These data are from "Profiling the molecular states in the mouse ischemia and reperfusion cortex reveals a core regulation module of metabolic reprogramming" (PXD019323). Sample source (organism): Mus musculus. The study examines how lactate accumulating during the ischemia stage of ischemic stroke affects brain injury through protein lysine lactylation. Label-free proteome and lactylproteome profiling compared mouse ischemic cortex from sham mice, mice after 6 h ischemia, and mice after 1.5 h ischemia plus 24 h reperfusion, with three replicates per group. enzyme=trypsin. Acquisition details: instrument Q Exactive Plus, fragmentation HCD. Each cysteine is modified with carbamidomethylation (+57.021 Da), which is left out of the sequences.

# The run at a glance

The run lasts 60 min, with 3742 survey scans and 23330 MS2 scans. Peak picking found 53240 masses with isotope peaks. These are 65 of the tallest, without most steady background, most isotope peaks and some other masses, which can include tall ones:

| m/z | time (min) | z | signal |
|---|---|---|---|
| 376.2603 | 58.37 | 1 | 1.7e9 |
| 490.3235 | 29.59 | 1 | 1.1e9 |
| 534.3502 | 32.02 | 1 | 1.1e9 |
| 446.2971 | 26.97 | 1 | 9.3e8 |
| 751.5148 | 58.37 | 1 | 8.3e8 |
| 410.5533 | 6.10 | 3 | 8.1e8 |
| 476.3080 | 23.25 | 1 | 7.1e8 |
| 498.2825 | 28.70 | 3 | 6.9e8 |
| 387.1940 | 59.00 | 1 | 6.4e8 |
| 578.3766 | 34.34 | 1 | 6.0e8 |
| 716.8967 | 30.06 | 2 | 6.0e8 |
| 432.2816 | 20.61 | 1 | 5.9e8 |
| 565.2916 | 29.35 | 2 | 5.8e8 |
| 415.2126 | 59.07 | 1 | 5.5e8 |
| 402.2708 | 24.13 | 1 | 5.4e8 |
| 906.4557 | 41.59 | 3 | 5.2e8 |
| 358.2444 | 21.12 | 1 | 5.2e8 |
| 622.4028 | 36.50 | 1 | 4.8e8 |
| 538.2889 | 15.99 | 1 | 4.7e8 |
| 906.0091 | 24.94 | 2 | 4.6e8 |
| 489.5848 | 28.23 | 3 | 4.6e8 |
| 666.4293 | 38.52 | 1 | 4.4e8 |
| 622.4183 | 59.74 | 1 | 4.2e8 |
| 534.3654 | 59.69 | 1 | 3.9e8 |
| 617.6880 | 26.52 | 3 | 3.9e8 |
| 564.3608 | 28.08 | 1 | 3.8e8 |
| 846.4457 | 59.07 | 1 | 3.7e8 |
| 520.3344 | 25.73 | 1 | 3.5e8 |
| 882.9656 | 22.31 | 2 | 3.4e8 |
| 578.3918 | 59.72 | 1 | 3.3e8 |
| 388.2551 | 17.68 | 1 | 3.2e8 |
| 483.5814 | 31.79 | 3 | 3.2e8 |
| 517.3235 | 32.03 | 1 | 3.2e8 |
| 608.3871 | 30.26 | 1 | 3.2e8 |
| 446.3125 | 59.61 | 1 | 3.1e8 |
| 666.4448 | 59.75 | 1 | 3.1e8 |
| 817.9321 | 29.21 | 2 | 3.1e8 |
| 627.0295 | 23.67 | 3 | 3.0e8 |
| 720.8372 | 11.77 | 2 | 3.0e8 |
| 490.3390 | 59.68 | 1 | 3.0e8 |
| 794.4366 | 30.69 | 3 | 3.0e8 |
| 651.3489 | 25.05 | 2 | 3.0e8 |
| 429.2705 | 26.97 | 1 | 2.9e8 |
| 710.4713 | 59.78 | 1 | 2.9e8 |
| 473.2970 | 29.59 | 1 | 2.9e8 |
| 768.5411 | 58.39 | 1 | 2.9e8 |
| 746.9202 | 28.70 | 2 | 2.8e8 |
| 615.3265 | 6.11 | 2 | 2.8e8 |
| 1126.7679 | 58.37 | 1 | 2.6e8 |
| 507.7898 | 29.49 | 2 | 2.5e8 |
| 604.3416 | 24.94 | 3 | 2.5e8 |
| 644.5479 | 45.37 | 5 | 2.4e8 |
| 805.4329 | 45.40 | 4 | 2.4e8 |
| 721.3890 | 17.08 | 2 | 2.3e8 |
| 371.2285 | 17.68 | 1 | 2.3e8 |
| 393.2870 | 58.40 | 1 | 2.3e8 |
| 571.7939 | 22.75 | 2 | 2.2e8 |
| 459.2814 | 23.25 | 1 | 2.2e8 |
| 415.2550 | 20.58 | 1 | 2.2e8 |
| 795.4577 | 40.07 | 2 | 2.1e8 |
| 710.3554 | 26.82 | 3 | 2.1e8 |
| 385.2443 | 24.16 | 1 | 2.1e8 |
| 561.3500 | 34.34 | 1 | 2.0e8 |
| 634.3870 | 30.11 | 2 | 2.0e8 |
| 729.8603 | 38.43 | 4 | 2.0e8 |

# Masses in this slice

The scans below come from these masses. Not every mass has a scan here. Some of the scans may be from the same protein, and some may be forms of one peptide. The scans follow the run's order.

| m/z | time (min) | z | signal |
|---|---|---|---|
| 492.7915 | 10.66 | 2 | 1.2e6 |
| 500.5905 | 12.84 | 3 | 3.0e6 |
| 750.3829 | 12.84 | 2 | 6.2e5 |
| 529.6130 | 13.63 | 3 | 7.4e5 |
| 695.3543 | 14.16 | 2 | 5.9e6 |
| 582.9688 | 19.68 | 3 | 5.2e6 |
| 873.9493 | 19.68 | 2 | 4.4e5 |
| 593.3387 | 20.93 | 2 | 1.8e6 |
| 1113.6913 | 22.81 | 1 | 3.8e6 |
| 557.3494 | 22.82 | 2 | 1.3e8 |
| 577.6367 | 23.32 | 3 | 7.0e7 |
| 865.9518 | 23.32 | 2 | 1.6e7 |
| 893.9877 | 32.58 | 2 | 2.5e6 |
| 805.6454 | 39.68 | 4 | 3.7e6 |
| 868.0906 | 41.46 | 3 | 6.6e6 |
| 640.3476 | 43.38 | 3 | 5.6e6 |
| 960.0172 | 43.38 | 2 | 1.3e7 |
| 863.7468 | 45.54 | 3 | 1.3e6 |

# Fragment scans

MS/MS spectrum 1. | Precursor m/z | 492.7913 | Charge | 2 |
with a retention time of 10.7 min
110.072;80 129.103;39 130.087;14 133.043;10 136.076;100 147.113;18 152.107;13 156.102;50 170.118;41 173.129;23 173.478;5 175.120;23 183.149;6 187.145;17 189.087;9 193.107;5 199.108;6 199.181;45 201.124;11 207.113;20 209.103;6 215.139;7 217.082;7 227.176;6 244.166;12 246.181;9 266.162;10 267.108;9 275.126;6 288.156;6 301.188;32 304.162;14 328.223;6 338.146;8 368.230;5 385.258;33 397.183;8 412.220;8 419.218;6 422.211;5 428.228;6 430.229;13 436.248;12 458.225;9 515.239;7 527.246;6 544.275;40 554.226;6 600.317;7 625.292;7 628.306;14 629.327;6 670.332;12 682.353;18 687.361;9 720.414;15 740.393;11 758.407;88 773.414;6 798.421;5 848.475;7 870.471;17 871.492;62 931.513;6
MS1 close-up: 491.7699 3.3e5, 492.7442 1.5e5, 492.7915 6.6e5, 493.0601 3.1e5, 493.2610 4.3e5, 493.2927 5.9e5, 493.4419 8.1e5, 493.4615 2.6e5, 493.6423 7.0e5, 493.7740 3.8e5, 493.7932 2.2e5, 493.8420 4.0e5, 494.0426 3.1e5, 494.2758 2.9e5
Peak labels: 758.41 = y6, 871.49 = y7, 199.18 = a2, 544.28 = y5, 129.10 = y1-H2O, 301.19 = y3, 147.11 = y1, 130.09 = y1-NH3, 430.23 = y4, 244.17 = y2, 436.25 = y7++, 740.39 = y6-H2O, 458.23 = internal K[+86.0368]NE, 412.22 = y4-H2O, 227.18 = b2, 527.25 = y5-NH3
Putative peptide: ILK[+86.0368]NEGPK
Assignment confidence: 90%

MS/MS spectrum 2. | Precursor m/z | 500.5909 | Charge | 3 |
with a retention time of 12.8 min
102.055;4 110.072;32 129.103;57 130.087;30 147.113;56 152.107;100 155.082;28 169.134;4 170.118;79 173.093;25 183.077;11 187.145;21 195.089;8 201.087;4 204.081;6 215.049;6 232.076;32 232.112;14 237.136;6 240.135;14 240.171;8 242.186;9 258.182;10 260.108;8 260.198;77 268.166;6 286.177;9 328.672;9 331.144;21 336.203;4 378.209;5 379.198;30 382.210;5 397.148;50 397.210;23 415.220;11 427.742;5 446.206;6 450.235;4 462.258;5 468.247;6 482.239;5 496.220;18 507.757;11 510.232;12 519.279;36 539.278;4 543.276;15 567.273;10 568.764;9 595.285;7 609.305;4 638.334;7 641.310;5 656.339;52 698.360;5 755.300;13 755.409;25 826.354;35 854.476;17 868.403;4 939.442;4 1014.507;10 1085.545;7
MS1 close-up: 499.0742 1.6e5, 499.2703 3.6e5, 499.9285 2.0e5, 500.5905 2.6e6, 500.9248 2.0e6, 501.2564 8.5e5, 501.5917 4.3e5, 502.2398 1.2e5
Peak labels: 260.20 = y2, 129.10 = y1-H2O, 147.11 = y1, 656.34 = y6, 397.15 = internal HGSD, 519.28 = y5, 232.08 = internal AC, 110.07 = immonium H, 130.09 = y1-NH3, 755.41 = y7, 173.09 = a2, 397.21 = b3-H2O, 331.14 = internal ACV, 854.48 = y8, 543.28 = y10++, 232.11 = internal CV-CO, 183.08 = b2-H2O, 507.76 = y9++, 415.22 = b3, 258.18 = internal AK[+86.0368]-CO, 1014.51 = y9, 328.67 = y6++, 242.19 = y2-H2O, 286.18 = internal AK[+86.0368], 195.09 = internal HG, 260.11 = internal CV, 1085.55 = y10, 468.25 = b4-H2O, 204.08 = internal AC-CO, 237.14 = internal VH, 446.21 = internal K[+86.0368]AC, 482.24 = b8-H2O++, 378.21 = y7++, 427.74 = y8++, 462.26 = y4, 201.09 = b2, 336.20 = internal VVH, 102.06 = a1
Putative peptide: EAK[+86.0368]ACVVHGSDLK
Assignment confidence: 90%

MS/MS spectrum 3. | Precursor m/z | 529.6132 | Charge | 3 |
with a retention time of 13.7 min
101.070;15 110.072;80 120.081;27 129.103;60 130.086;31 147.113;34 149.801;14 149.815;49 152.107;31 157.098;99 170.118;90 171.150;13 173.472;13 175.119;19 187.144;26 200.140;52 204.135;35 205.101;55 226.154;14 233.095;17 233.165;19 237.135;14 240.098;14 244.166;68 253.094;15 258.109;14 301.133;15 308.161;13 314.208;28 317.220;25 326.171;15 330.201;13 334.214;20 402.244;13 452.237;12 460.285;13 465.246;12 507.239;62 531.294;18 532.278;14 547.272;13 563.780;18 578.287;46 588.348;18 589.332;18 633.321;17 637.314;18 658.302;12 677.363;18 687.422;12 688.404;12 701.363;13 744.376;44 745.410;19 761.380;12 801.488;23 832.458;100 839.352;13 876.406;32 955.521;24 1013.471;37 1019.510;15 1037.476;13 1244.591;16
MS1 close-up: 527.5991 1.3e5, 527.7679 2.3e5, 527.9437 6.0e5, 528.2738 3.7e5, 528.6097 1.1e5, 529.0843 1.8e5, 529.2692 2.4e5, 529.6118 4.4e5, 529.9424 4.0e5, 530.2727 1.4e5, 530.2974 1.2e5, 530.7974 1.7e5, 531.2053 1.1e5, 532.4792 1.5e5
Peak labels: 110.07 = immonium H, 244.17 = y2, 507.24 = y9++, 129.10 = y1-H2O, 744.38 = y12++, 1013.47 = y9, 147.11 = y1, 876.41 = y8, 130.09 = y1-NH3, 314.21 = b2, 120.08 = immonium F, 637.31 = y11++, 563.78 = y10++, 633.32 = y6, 101.07 = immonium Q, 226.15 = y2-H2O, 532.28 = y5, 308.16 = y6-H2O++, 761.38 = y7
Putative peptide: VK[+86.0368]FIHDQTSSNPK
Assignment confidence: 90%

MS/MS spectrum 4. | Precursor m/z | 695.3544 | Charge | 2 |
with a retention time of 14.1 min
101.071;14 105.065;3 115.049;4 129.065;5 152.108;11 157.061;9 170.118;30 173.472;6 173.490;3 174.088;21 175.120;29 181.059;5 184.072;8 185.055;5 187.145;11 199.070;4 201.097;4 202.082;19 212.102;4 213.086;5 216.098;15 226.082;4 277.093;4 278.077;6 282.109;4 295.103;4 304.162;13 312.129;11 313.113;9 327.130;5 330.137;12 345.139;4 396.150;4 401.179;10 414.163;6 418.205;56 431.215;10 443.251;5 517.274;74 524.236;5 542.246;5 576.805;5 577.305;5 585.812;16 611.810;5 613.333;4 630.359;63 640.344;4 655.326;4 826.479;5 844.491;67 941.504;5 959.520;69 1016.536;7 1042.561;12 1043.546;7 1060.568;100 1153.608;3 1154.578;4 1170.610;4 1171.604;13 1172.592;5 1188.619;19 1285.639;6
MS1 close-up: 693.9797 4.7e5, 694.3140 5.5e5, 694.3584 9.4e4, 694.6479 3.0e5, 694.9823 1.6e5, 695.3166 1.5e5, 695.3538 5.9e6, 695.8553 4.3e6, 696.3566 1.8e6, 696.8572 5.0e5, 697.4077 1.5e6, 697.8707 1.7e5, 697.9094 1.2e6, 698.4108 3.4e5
Peak labels: 1060.57 = y8, 517.27 = y4, 959.52 = y7, 844.49 = y6, 630.36 = y5, 418.21 = y3, 175.12 = y1, 174.09 = a2, 202.08 = b2, 1188.62 = y9, 585.81 = y9-H2O++, 216.10 = internal SQ, 101.07 = immonium Q, 1171.60 = y9-NH3, 304.16 = y2, 1042.56 = y8-H2O, 312.13 = b3-H2O, 401.18 = y3-NH3, 431.22 = internal TDK[+86.0368], 313.11 = b3-NH3, 184.07 = b2-H2O, 1043.55 = y8-NH3, 414.16 = b4-NH3, 327.13 = internal QTD-H2O, 185.06 = b2-NH3, 941.50 = y7-H2O, 443.25 = internal DK[+86.0368]L, 826.48 = y6-H2O, 345.14 = internal QTD, 613.33 = y5-NH3, 1170.61 = y9-H2O
Putative peptide: NSQTDK[+86.0368]LVNER
Assignment confidence: 90%

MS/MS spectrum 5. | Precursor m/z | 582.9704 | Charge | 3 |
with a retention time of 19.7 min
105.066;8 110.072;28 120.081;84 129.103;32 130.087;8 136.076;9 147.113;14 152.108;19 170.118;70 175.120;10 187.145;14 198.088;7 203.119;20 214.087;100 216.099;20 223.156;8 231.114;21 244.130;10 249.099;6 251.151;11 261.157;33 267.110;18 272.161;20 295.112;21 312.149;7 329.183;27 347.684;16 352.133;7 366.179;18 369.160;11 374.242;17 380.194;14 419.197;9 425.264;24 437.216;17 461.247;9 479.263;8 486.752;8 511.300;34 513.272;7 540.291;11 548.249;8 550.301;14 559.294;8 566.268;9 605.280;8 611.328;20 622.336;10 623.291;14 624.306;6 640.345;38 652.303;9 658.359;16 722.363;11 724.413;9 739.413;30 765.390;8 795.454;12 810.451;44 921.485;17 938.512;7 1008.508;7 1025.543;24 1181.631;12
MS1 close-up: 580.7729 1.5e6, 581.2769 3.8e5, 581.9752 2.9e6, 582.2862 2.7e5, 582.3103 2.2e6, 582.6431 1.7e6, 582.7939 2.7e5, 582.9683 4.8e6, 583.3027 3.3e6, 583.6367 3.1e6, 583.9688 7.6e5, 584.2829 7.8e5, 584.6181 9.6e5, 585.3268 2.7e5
Peak labels: 120.08 = immonium F, 810.45 = y7, 640.35 = y5, 511.30 = y4, 261.16 = y2, 129.10 = y1-H2O, 739.41 = y6, 110.07 = immonium H, 329.18 = internal GK[+86.0368]G, 1025.54 = y9, 295.11 = b2, 231.11 = b2-CH4SO, 272.16 = internal GK[+86.0368], 216.10 = internal SQ, 366.18 = internal VEH, 267.11 = internal EH, 374.24 = y3, 437.22 = internal AVEH, 921.49 = y8-NH3, 658.36 = b6-CH4SO, 147.11 = y1, 380.19 = internal EHI, 623.29 = b5, 1181.63 = y11, 251.15 = internal HI, 722.36 = b6, 622.34 = y5-H2O, 244.13 = y2-NH3, 566.27 = b4, 461.25 = y8-NH3++, 419.20 = internal M[+15.9949]GK[+86.0368], 223.16 = internal HI-CO, 479.26 = internal VEHI, 559.29 = b5-CH4SO, 605.28 = b5-H2O, 130.09 = y1-NH3, 938.51 = y8, 352.13 = b3, 513.27 = y9++, 1008.51 = y9-NH3, 312.15 = b5++, 198.09 = internal SQ-H2O, 249.10 = internal EH-H2O
Putative peptide: FM[+15.9949]GK[+86.0368]GVSQAVEHINK
Assignment confidence: 90%

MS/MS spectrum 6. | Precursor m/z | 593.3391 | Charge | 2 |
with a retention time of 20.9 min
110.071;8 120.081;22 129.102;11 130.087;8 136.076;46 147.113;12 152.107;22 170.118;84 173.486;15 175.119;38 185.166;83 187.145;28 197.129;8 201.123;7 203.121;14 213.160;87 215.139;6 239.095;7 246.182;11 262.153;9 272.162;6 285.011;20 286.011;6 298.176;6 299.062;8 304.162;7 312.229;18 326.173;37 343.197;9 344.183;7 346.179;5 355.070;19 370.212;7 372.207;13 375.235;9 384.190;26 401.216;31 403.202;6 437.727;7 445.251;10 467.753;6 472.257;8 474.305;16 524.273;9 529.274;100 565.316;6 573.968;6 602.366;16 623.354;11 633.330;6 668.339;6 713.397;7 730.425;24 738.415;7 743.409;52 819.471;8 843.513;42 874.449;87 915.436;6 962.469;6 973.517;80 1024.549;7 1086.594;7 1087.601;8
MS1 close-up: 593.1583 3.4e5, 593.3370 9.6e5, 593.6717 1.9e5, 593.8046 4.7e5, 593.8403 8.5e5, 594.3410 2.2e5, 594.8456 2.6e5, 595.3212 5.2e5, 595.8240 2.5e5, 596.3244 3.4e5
Peak labels: 529.27 = y5, 213.16 = b2, 874.45 = y7, 185.17 = a2, 973.52 = y8, 743.41 = y6, 175.12 = y1, 401.22 = y3, 384.19 = y3-NH3, 312.23 = b3, 372.21 = y6++, 445.25 = internal VMK[+86.0368], 343.20 = internal K[+86.0368]GA, 472.26 = y4, 1087.60 = y9 13C, 1086.59 = y9, 437.73 = y7++, 304.16 = y2, 403.20 = internal MK[+86.0368]G, 272.16 = internal K[+86.0368]G, 346.18 = internal MK[+86.0368]
Putative peptide: VLVMK[+86.0368]GAPER
Assignment confidence: 90%

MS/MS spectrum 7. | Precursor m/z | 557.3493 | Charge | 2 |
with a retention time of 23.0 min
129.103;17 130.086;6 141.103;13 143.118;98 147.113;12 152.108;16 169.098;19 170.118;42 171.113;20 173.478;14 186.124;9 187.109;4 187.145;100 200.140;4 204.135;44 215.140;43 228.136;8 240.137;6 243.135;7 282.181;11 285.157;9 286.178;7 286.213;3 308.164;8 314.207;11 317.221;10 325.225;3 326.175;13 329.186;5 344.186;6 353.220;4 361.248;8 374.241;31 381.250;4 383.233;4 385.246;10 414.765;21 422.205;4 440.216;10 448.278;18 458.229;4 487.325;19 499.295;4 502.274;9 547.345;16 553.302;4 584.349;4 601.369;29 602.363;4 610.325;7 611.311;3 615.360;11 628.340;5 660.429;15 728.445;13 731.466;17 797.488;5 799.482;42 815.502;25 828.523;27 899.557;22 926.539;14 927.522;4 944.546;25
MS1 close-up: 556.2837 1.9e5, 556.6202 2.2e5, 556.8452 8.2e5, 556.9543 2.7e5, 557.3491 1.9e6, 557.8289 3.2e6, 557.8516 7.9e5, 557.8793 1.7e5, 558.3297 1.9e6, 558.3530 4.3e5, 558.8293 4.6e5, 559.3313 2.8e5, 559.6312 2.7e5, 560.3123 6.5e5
Peak labels: 187.15 = a2, 215.14 = b2, 828.52 = y7, 899.56 = y8, 414.77 = y7++, 448.28 = y3, 731.47 = y6, 129.10 = y1-H2O, 547.35 = y4, 660.43 = y5, 147.11 = y1, 282.18 = internal IAP, 361.25 = y2, 286.18 = b3, 240.14 = internal APA, 130.09 = y1-NH3, 381.25 = internal PALV, 353.22 = internal IAPA, 383.23 = b4
Putative peptide: TIAPALVSK[+86.0368]K
Assignment confidence: 90%

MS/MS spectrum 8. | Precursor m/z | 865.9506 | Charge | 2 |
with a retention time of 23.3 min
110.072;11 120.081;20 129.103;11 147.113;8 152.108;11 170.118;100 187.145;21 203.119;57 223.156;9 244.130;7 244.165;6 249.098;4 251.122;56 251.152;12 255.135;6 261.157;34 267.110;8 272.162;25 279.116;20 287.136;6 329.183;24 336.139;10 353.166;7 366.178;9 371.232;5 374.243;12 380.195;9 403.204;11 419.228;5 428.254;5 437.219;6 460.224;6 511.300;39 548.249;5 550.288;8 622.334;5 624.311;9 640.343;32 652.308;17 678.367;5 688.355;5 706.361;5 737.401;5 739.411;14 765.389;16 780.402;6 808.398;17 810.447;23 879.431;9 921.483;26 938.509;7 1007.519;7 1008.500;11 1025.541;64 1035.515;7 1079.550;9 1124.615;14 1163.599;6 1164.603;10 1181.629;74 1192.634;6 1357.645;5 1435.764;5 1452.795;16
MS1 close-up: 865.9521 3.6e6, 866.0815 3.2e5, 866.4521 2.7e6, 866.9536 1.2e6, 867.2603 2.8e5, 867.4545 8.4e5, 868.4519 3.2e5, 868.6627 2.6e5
Against scan 5, this peptide measures about 16.00 Da lighter. The peaks in common include that scan's y3, y4, y5, y6, y7, y8, y9 and y11. Shifted by that mass: scan 5's b2 to 279.12, b3 to 336.14, b6 to 706.36.
Peak labels: 1181.63 = y11, 1025.54 = y9, 251.12 = a2, 511.30 = y4, 261.16 = y2, 640.34 = y5, 921.48 = y8-NH3, 272.16 = internal GK[+86.0368], 329.18 = internal GK[+86.0368]G, 810.45 = y7, 120.08 = immonium F, 279.12 = b2, 1452.80 = y13, 739.41 = y6, 1124.62 = y10, 374.24 = y3, 251.15 = internal HI, 129.10 = y1-H2O, 403.20 = internal MGK[+86.0368], 110.07 = immonium H, 336.14 = b3, 1164.60 = y11-NH3, 366.18 = internal VEH, 223.16 = internal HI-CO, 380.20 = internal EHI, 267.11 = internal EH, 147.11 = y1, 244.13 = y2-NH3, 938.51 = y8, 244.17 = internal GK[+86.0368]-CO, 437.22 = internal AVEH, 460.22 = internal MGK[+86.0368]G, 287.14 = internal SQA, 678.37 = a6, 428.25 = internal GK[+86.0368]GV, 622.33 = y5-H2O, 371.23 = internal K[+86.0368]GV, 688.36 = b6-H2O, 706.36 = b6, 1435.76 = y13-NH3, 249.10 = internal EH-H2O
Putative peptide: FMGK[+86.0368]GVSQAVEHINK
Assignment confidence: 90%

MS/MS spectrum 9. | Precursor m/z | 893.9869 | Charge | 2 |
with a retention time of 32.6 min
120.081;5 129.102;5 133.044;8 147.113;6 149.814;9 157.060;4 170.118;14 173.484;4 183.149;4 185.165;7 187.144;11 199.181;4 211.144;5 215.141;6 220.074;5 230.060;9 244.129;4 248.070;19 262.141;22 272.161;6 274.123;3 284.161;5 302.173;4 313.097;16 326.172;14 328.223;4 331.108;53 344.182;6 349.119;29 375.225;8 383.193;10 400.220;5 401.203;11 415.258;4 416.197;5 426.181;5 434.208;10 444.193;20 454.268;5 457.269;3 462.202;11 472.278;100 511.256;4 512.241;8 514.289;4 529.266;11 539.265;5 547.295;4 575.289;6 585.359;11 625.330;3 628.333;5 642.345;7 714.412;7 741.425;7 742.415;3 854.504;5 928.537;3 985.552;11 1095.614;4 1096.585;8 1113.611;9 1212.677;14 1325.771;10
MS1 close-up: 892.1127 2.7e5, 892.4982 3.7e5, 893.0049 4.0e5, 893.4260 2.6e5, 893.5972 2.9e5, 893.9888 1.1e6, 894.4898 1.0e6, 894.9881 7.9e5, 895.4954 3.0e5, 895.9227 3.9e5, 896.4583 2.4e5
Peak labels: 472.28 = y4, 331.11 = b3-H2O, 349.12 = b3, 262.14 = y2, 444.19 = b4-H2O, 248.07 = b2, 326.17 = internal PLD, 1212.68 = y10, 187.14 = internal TI-CO, 529.27 = internal QGK[+86.0368]E, 462.20 = b4, 985.55 = y8, 401.20 = internal GK[+86.0368]E, 585.36 = y5, 1325.77 = y11, 434.21 = a4, 383.19 = internal GK[+86.0368]E-H2O, 1113.61 = y9, 230.06 = b2-H2O, 133.04 = a1, 1096.59 = y9-NH3, 375.23 = y3, 714.41 = y6, 147.11 = y1, 215.14 = internal TI, 575.29 = b5, 344.18 = internal K[+86.0368]E, 272.16 = internal GK[+86.0368], 220.07 = a2, 211.14 = internal IP, 400.22 = internal QGK[+86.0368], 129.10 = y1-H2O, 284.16 = internal STI-H2O, 454.27 = y4-H2O, 183.15 = internal IP-CO, 514.29 = internal GK[+86.0368]EI, 1095.61 = y9-H2O, 328.22 = internal TIL, 547.30 = a5, 244.13 = y2-H2O, 302.17 = internal STI, 415.26 = internal STIL, 928.54 = y7, 457.27 = internal K[+86.0368]EI
Putative peptide: CSTILVQGK[+86.0368]EIPLDK
Assignment confidence: 90%

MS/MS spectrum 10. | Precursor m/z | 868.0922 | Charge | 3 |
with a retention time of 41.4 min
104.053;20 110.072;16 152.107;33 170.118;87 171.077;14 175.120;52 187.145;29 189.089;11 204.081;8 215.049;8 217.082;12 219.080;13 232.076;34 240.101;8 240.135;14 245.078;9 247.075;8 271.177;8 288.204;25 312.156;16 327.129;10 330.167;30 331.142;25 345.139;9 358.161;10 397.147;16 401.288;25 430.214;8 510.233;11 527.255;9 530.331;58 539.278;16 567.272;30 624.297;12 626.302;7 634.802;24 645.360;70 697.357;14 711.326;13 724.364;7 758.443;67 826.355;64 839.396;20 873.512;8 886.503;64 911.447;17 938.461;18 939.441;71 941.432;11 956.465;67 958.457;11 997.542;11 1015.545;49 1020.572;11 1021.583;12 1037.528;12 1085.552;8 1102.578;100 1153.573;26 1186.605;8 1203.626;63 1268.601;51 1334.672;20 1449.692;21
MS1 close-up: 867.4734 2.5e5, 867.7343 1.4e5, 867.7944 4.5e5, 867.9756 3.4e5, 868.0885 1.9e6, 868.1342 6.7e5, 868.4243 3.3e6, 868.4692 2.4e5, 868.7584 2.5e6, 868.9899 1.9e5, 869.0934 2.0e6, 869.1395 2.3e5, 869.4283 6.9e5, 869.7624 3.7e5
Peak labels: 1102.58 = y9, 939.44 = b9, 645.36 = y5, 758.44 = y6, 886.50 = y7, 826.36 = b8, 1203.63 = y10, 530.33 = y4, 175.12 = y1, 1268.60 = b11, 1015.55 = y8, 232.08 = b2, 330.17 = internal K[+86.0368]D, 567.27 = b5, 1153.57 = b10, 401.29 = y3, 288.20 = y2, 331.14 = b3, 634.80 = b11++, 1449.69 = y12, 1334.67 = y11, 104.05 = immonium M, 911.45 = a9, 397.15 = internal HGSD, 539.28 = a5, 110.07 = immonium H, 171.08 = internal TS-H2O, 219.08 = internal DM-CO, 711.33 = b7, 217.08 = internal SE, 624.30 = b6, 997.54 = y8-H2O, 189.09 = internal TS, 358.16 = internal LDE, 327.13 = internal SEQ-H2O, 245.08 = internal DE, 345.14 = internal SEQ, 271.18 = y2-NH3, 1085.55 = y9-NH3, 247.08 = internal DM, 1186.61 = y10-NH3, 430.21 = b4, 204.08 = a2
Putative peptide: ACVVHGSDLK[+86.0368]DMTSEQLDEILR
Assignment confidence: 90%

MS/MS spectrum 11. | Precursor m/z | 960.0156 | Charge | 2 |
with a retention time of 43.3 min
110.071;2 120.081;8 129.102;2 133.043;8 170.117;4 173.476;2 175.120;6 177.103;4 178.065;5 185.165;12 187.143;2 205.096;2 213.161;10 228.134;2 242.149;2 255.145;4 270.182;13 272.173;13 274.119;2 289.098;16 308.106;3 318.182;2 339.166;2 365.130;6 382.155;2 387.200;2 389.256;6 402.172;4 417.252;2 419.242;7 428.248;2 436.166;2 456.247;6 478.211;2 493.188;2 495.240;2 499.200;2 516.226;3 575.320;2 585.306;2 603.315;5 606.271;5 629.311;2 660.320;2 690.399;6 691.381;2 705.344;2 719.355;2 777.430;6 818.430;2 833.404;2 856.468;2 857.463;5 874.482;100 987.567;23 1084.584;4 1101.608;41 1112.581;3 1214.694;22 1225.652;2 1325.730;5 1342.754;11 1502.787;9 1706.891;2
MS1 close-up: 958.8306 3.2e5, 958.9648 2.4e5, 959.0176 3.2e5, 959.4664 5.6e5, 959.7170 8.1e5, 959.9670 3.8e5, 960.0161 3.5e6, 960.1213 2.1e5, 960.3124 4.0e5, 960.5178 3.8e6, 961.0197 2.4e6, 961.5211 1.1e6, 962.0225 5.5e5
Peak labels: 874.48 = y7, 1101.61 = y9, 987.57 = y8, 1214.69 = y10, 289.10 = internal CQ, 270.18 = b3, 272.17 = y2, 185.17 = a2, 1342.75 = y11, 213.16 = b2, 1502.79 = y12, 133.04 = immonium C(cam), 120.08 = immonium F, 419.24 = y3, 365.13 = internal GFC, 777.43 = y6, 456.25 = internal PSGK[+86.0368], 175.12 = y1, 690.40 = y5, 389.26 = a4, 603.32 = internal PSGK[+86.0368]F, 857.46 = y7-NH3, 1325.73 = y11-NH3, 255.15 = y2-NH3, 177.10 = internal GF-CO, 1084.58 = y9-NH3, 308.11 = internal FC, 516.23 = internal CQLN, 436.17 = internal FCQ, 205.10 = internal GF, 493.19 = internal GFCQ, 856.47 = y7-H2O, 318.18 = internal LGF, 242.15 = internal QL, 417.25 = b4, 705.34 = b6, 818.43 = b7, 478.21 = internal LGFC, 228.13 = internal LN
Putative peptide: VLGFCQLNLPSGK[+86.0368]FPR
Assignment confidence: 90%

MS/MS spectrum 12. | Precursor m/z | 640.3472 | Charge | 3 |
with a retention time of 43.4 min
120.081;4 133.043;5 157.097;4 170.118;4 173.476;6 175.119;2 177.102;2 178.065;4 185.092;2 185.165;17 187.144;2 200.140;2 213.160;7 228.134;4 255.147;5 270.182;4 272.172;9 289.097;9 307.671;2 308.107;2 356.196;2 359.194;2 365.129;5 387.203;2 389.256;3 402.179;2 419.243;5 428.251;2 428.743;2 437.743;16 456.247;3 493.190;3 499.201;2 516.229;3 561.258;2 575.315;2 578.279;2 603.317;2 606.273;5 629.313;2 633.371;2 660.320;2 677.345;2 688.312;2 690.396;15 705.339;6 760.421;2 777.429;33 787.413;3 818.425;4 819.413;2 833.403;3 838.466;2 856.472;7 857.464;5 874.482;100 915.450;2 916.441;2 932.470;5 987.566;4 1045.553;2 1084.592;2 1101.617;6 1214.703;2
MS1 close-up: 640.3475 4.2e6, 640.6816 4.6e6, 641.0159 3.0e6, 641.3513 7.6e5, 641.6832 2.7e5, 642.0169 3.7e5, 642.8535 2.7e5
The same neutral mass as scan 11, in a different charge state and at about the same time. Shared peaks include that scan's y2, y3, y5, y6, y7, y8, y9 and y10.
Peak labels: 874.48 = y7, 777.43 = y6, 185.17 = a2, 437.74 = y7++, 690.40 = y5, 272.17 = y2, 289.10 = internal CQ, 213.16 = b2, 856.47 = y7-H2O, 1101.62 = y9, 705.34 = b6, 255.15 = y2-NH3, 133.04 = immonium C(cam), 419.24 = y3, 365.13 = internal GFC, 932.47 = b8, 987.57 = y8, 120.08 = immonium F, 270.18 = b3, 228.13 = internal LN, 818.43 = b7, 157.10 = internal PS-CO, 456.25 = internal PSGK[+86.0368], 516.23 = internal CQLN, 493.19 = internal GFCQ, 1045.55 = b9, 185.09 = internal PS, 603.32 = internal PSGK[+86.0368]F, 402.18 = internal CQL, 359.19 = internal SGK[+86.0368], 915.45 = b8-NH3, 200.14 = internal LN-CO, 1084.59 = y9-NH3, 677.35 = a6, 688.31 = b6-NH3, 175.12 = y1, 356.20 = internal QLN, 1214.70 = y10, 428.74 = y7-H2O++, 633.37 = y4, 308.11 = internal FC
Putative peptide: VLGFCQLNLPSGK[+86.0368]FPR
Assignment confidence: 90%

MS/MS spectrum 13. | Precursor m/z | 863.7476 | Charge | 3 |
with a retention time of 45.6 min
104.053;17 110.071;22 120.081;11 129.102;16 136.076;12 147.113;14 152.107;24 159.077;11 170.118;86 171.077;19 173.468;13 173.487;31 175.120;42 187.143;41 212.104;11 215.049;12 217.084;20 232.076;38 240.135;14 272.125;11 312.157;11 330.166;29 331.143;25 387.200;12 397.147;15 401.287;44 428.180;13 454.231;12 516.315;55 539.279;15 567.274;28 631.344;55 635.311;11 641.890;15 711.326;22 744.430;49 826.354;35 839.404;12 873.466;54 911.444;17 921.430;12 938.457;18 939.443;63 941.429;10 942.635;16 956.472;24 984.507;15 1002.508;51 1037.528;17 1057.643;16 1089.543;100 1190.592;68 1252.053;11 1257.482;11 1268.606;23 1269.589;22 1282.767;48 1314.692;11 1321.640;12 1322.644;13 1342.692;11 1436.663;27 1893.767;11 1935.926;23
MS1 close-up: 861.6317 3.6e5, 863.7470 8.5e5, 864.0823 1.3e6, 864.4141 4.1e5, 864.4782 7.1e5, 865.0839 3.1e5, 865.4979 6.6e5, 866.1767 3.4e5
Peak labels: 939.44 = b9, 401.29 = y3, 175.12 = y1, 232.08 = b2, 826.35 = b8, 567.27 = b5, 331.14 = b3, 110.07 = immonium H, 711.33 = b7, 104.05 = immonium M, 911.44 = a9, 397.15 = internal HGSD, 539.28 = a5, 921.43 = b9-H2O
Putative peptide: ACVVHGSDLK[+72.0211]DMTSEQ[+0.9840]LDEILR
Assignment confidence: 35%

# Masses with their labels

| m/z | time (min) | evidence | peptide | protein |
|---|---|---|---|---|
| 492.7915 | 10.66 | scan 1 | ILK[+86.0368]NEGPK | Slc25a1 |
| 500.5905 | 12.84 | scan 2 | EAK[+86.0368]ACVVHGSDLK | Atp1a2 |
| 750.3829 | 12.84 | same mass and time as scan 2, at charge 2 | EAK[+86.0368]ACVVHGSDLK | Atp1a2 |
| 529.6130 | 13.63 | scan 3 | VK[+86.0368]FIHDQTSSNPK | Slc25a1 |
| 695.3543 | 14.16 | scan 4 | NSQTDK[+86.0368]LVNER | Atp1a2 |
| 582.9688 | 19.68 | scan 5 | FM[+15.9949]GK[+86.0368]GVSQAVEHINK | Eno1 |
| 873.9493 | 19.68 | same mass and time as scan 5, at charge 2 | FM[+15.9949]GK[+86.0368]GVSQAVEHINK | Eno1 |
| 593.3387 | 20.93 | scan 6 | VLVMK[+86.0368]GAPER | Atp1a2 |
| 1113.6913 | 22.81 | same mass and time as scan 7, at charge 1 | TIAPALVSK[+86.0368]K | Eno1 |
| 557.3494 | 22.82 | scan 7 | TIAPALVSK[+86.0368]K | Eno1 |
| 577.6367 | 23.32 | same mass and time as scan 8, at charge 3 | FMGK[+86.0368]GVSQAVEHINK | Eno1 |
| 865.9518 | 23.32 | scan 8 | FMGK[+86.0368]GVSQAVEHINK | Eno1 |
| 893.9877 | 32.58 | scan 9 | CSTILVQGK[+86.0368]EIPLDK | Atp1a2 |
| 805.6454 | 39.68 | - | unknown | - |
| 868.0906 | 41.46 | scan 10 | ACVVHGSDLK[+86.0368]DMTSEQLDEILR | Atp1a2 |
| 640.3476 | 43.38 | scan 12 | VLGFCQLNLPSGK[+86.0368]FPR | Atp1a2 |
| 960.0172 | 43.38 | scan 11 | VLGFCQLNLPSGK[+86.0368]FPR | Atp1a2 |
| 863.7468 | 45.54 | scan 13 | ACVVHGSDLK[+72.0211]DMTSEQ[+0.9840]LDEILR (only a guess) | Atp1a2, if the peptide is right |

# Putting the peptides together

- Scans 1 and 3: 2 peptides of Tricarboxylate transport protein, mitochondrial (Slc25a1, Q8JZU2). These scans cover residues 148-160 and 266-273 of its 311 residues.
- Scans 2, 4, 6, 9, 10, 11 and 12: 6 peptides of Sodium/potassium-transporting ATPase subunit alpha-2 (Atp1a2, Q6PIE5). These scans cover residues 501-510, 515-529, 549-564, 656-680 and 835-845 of its 1020 residues. Scan 13 may belong here too.
- Scans 5, 7 and 8: 2 peptides of Alpha-enolase (Eno1, P17182). These scans cover residues 57-81 of its 434 residues.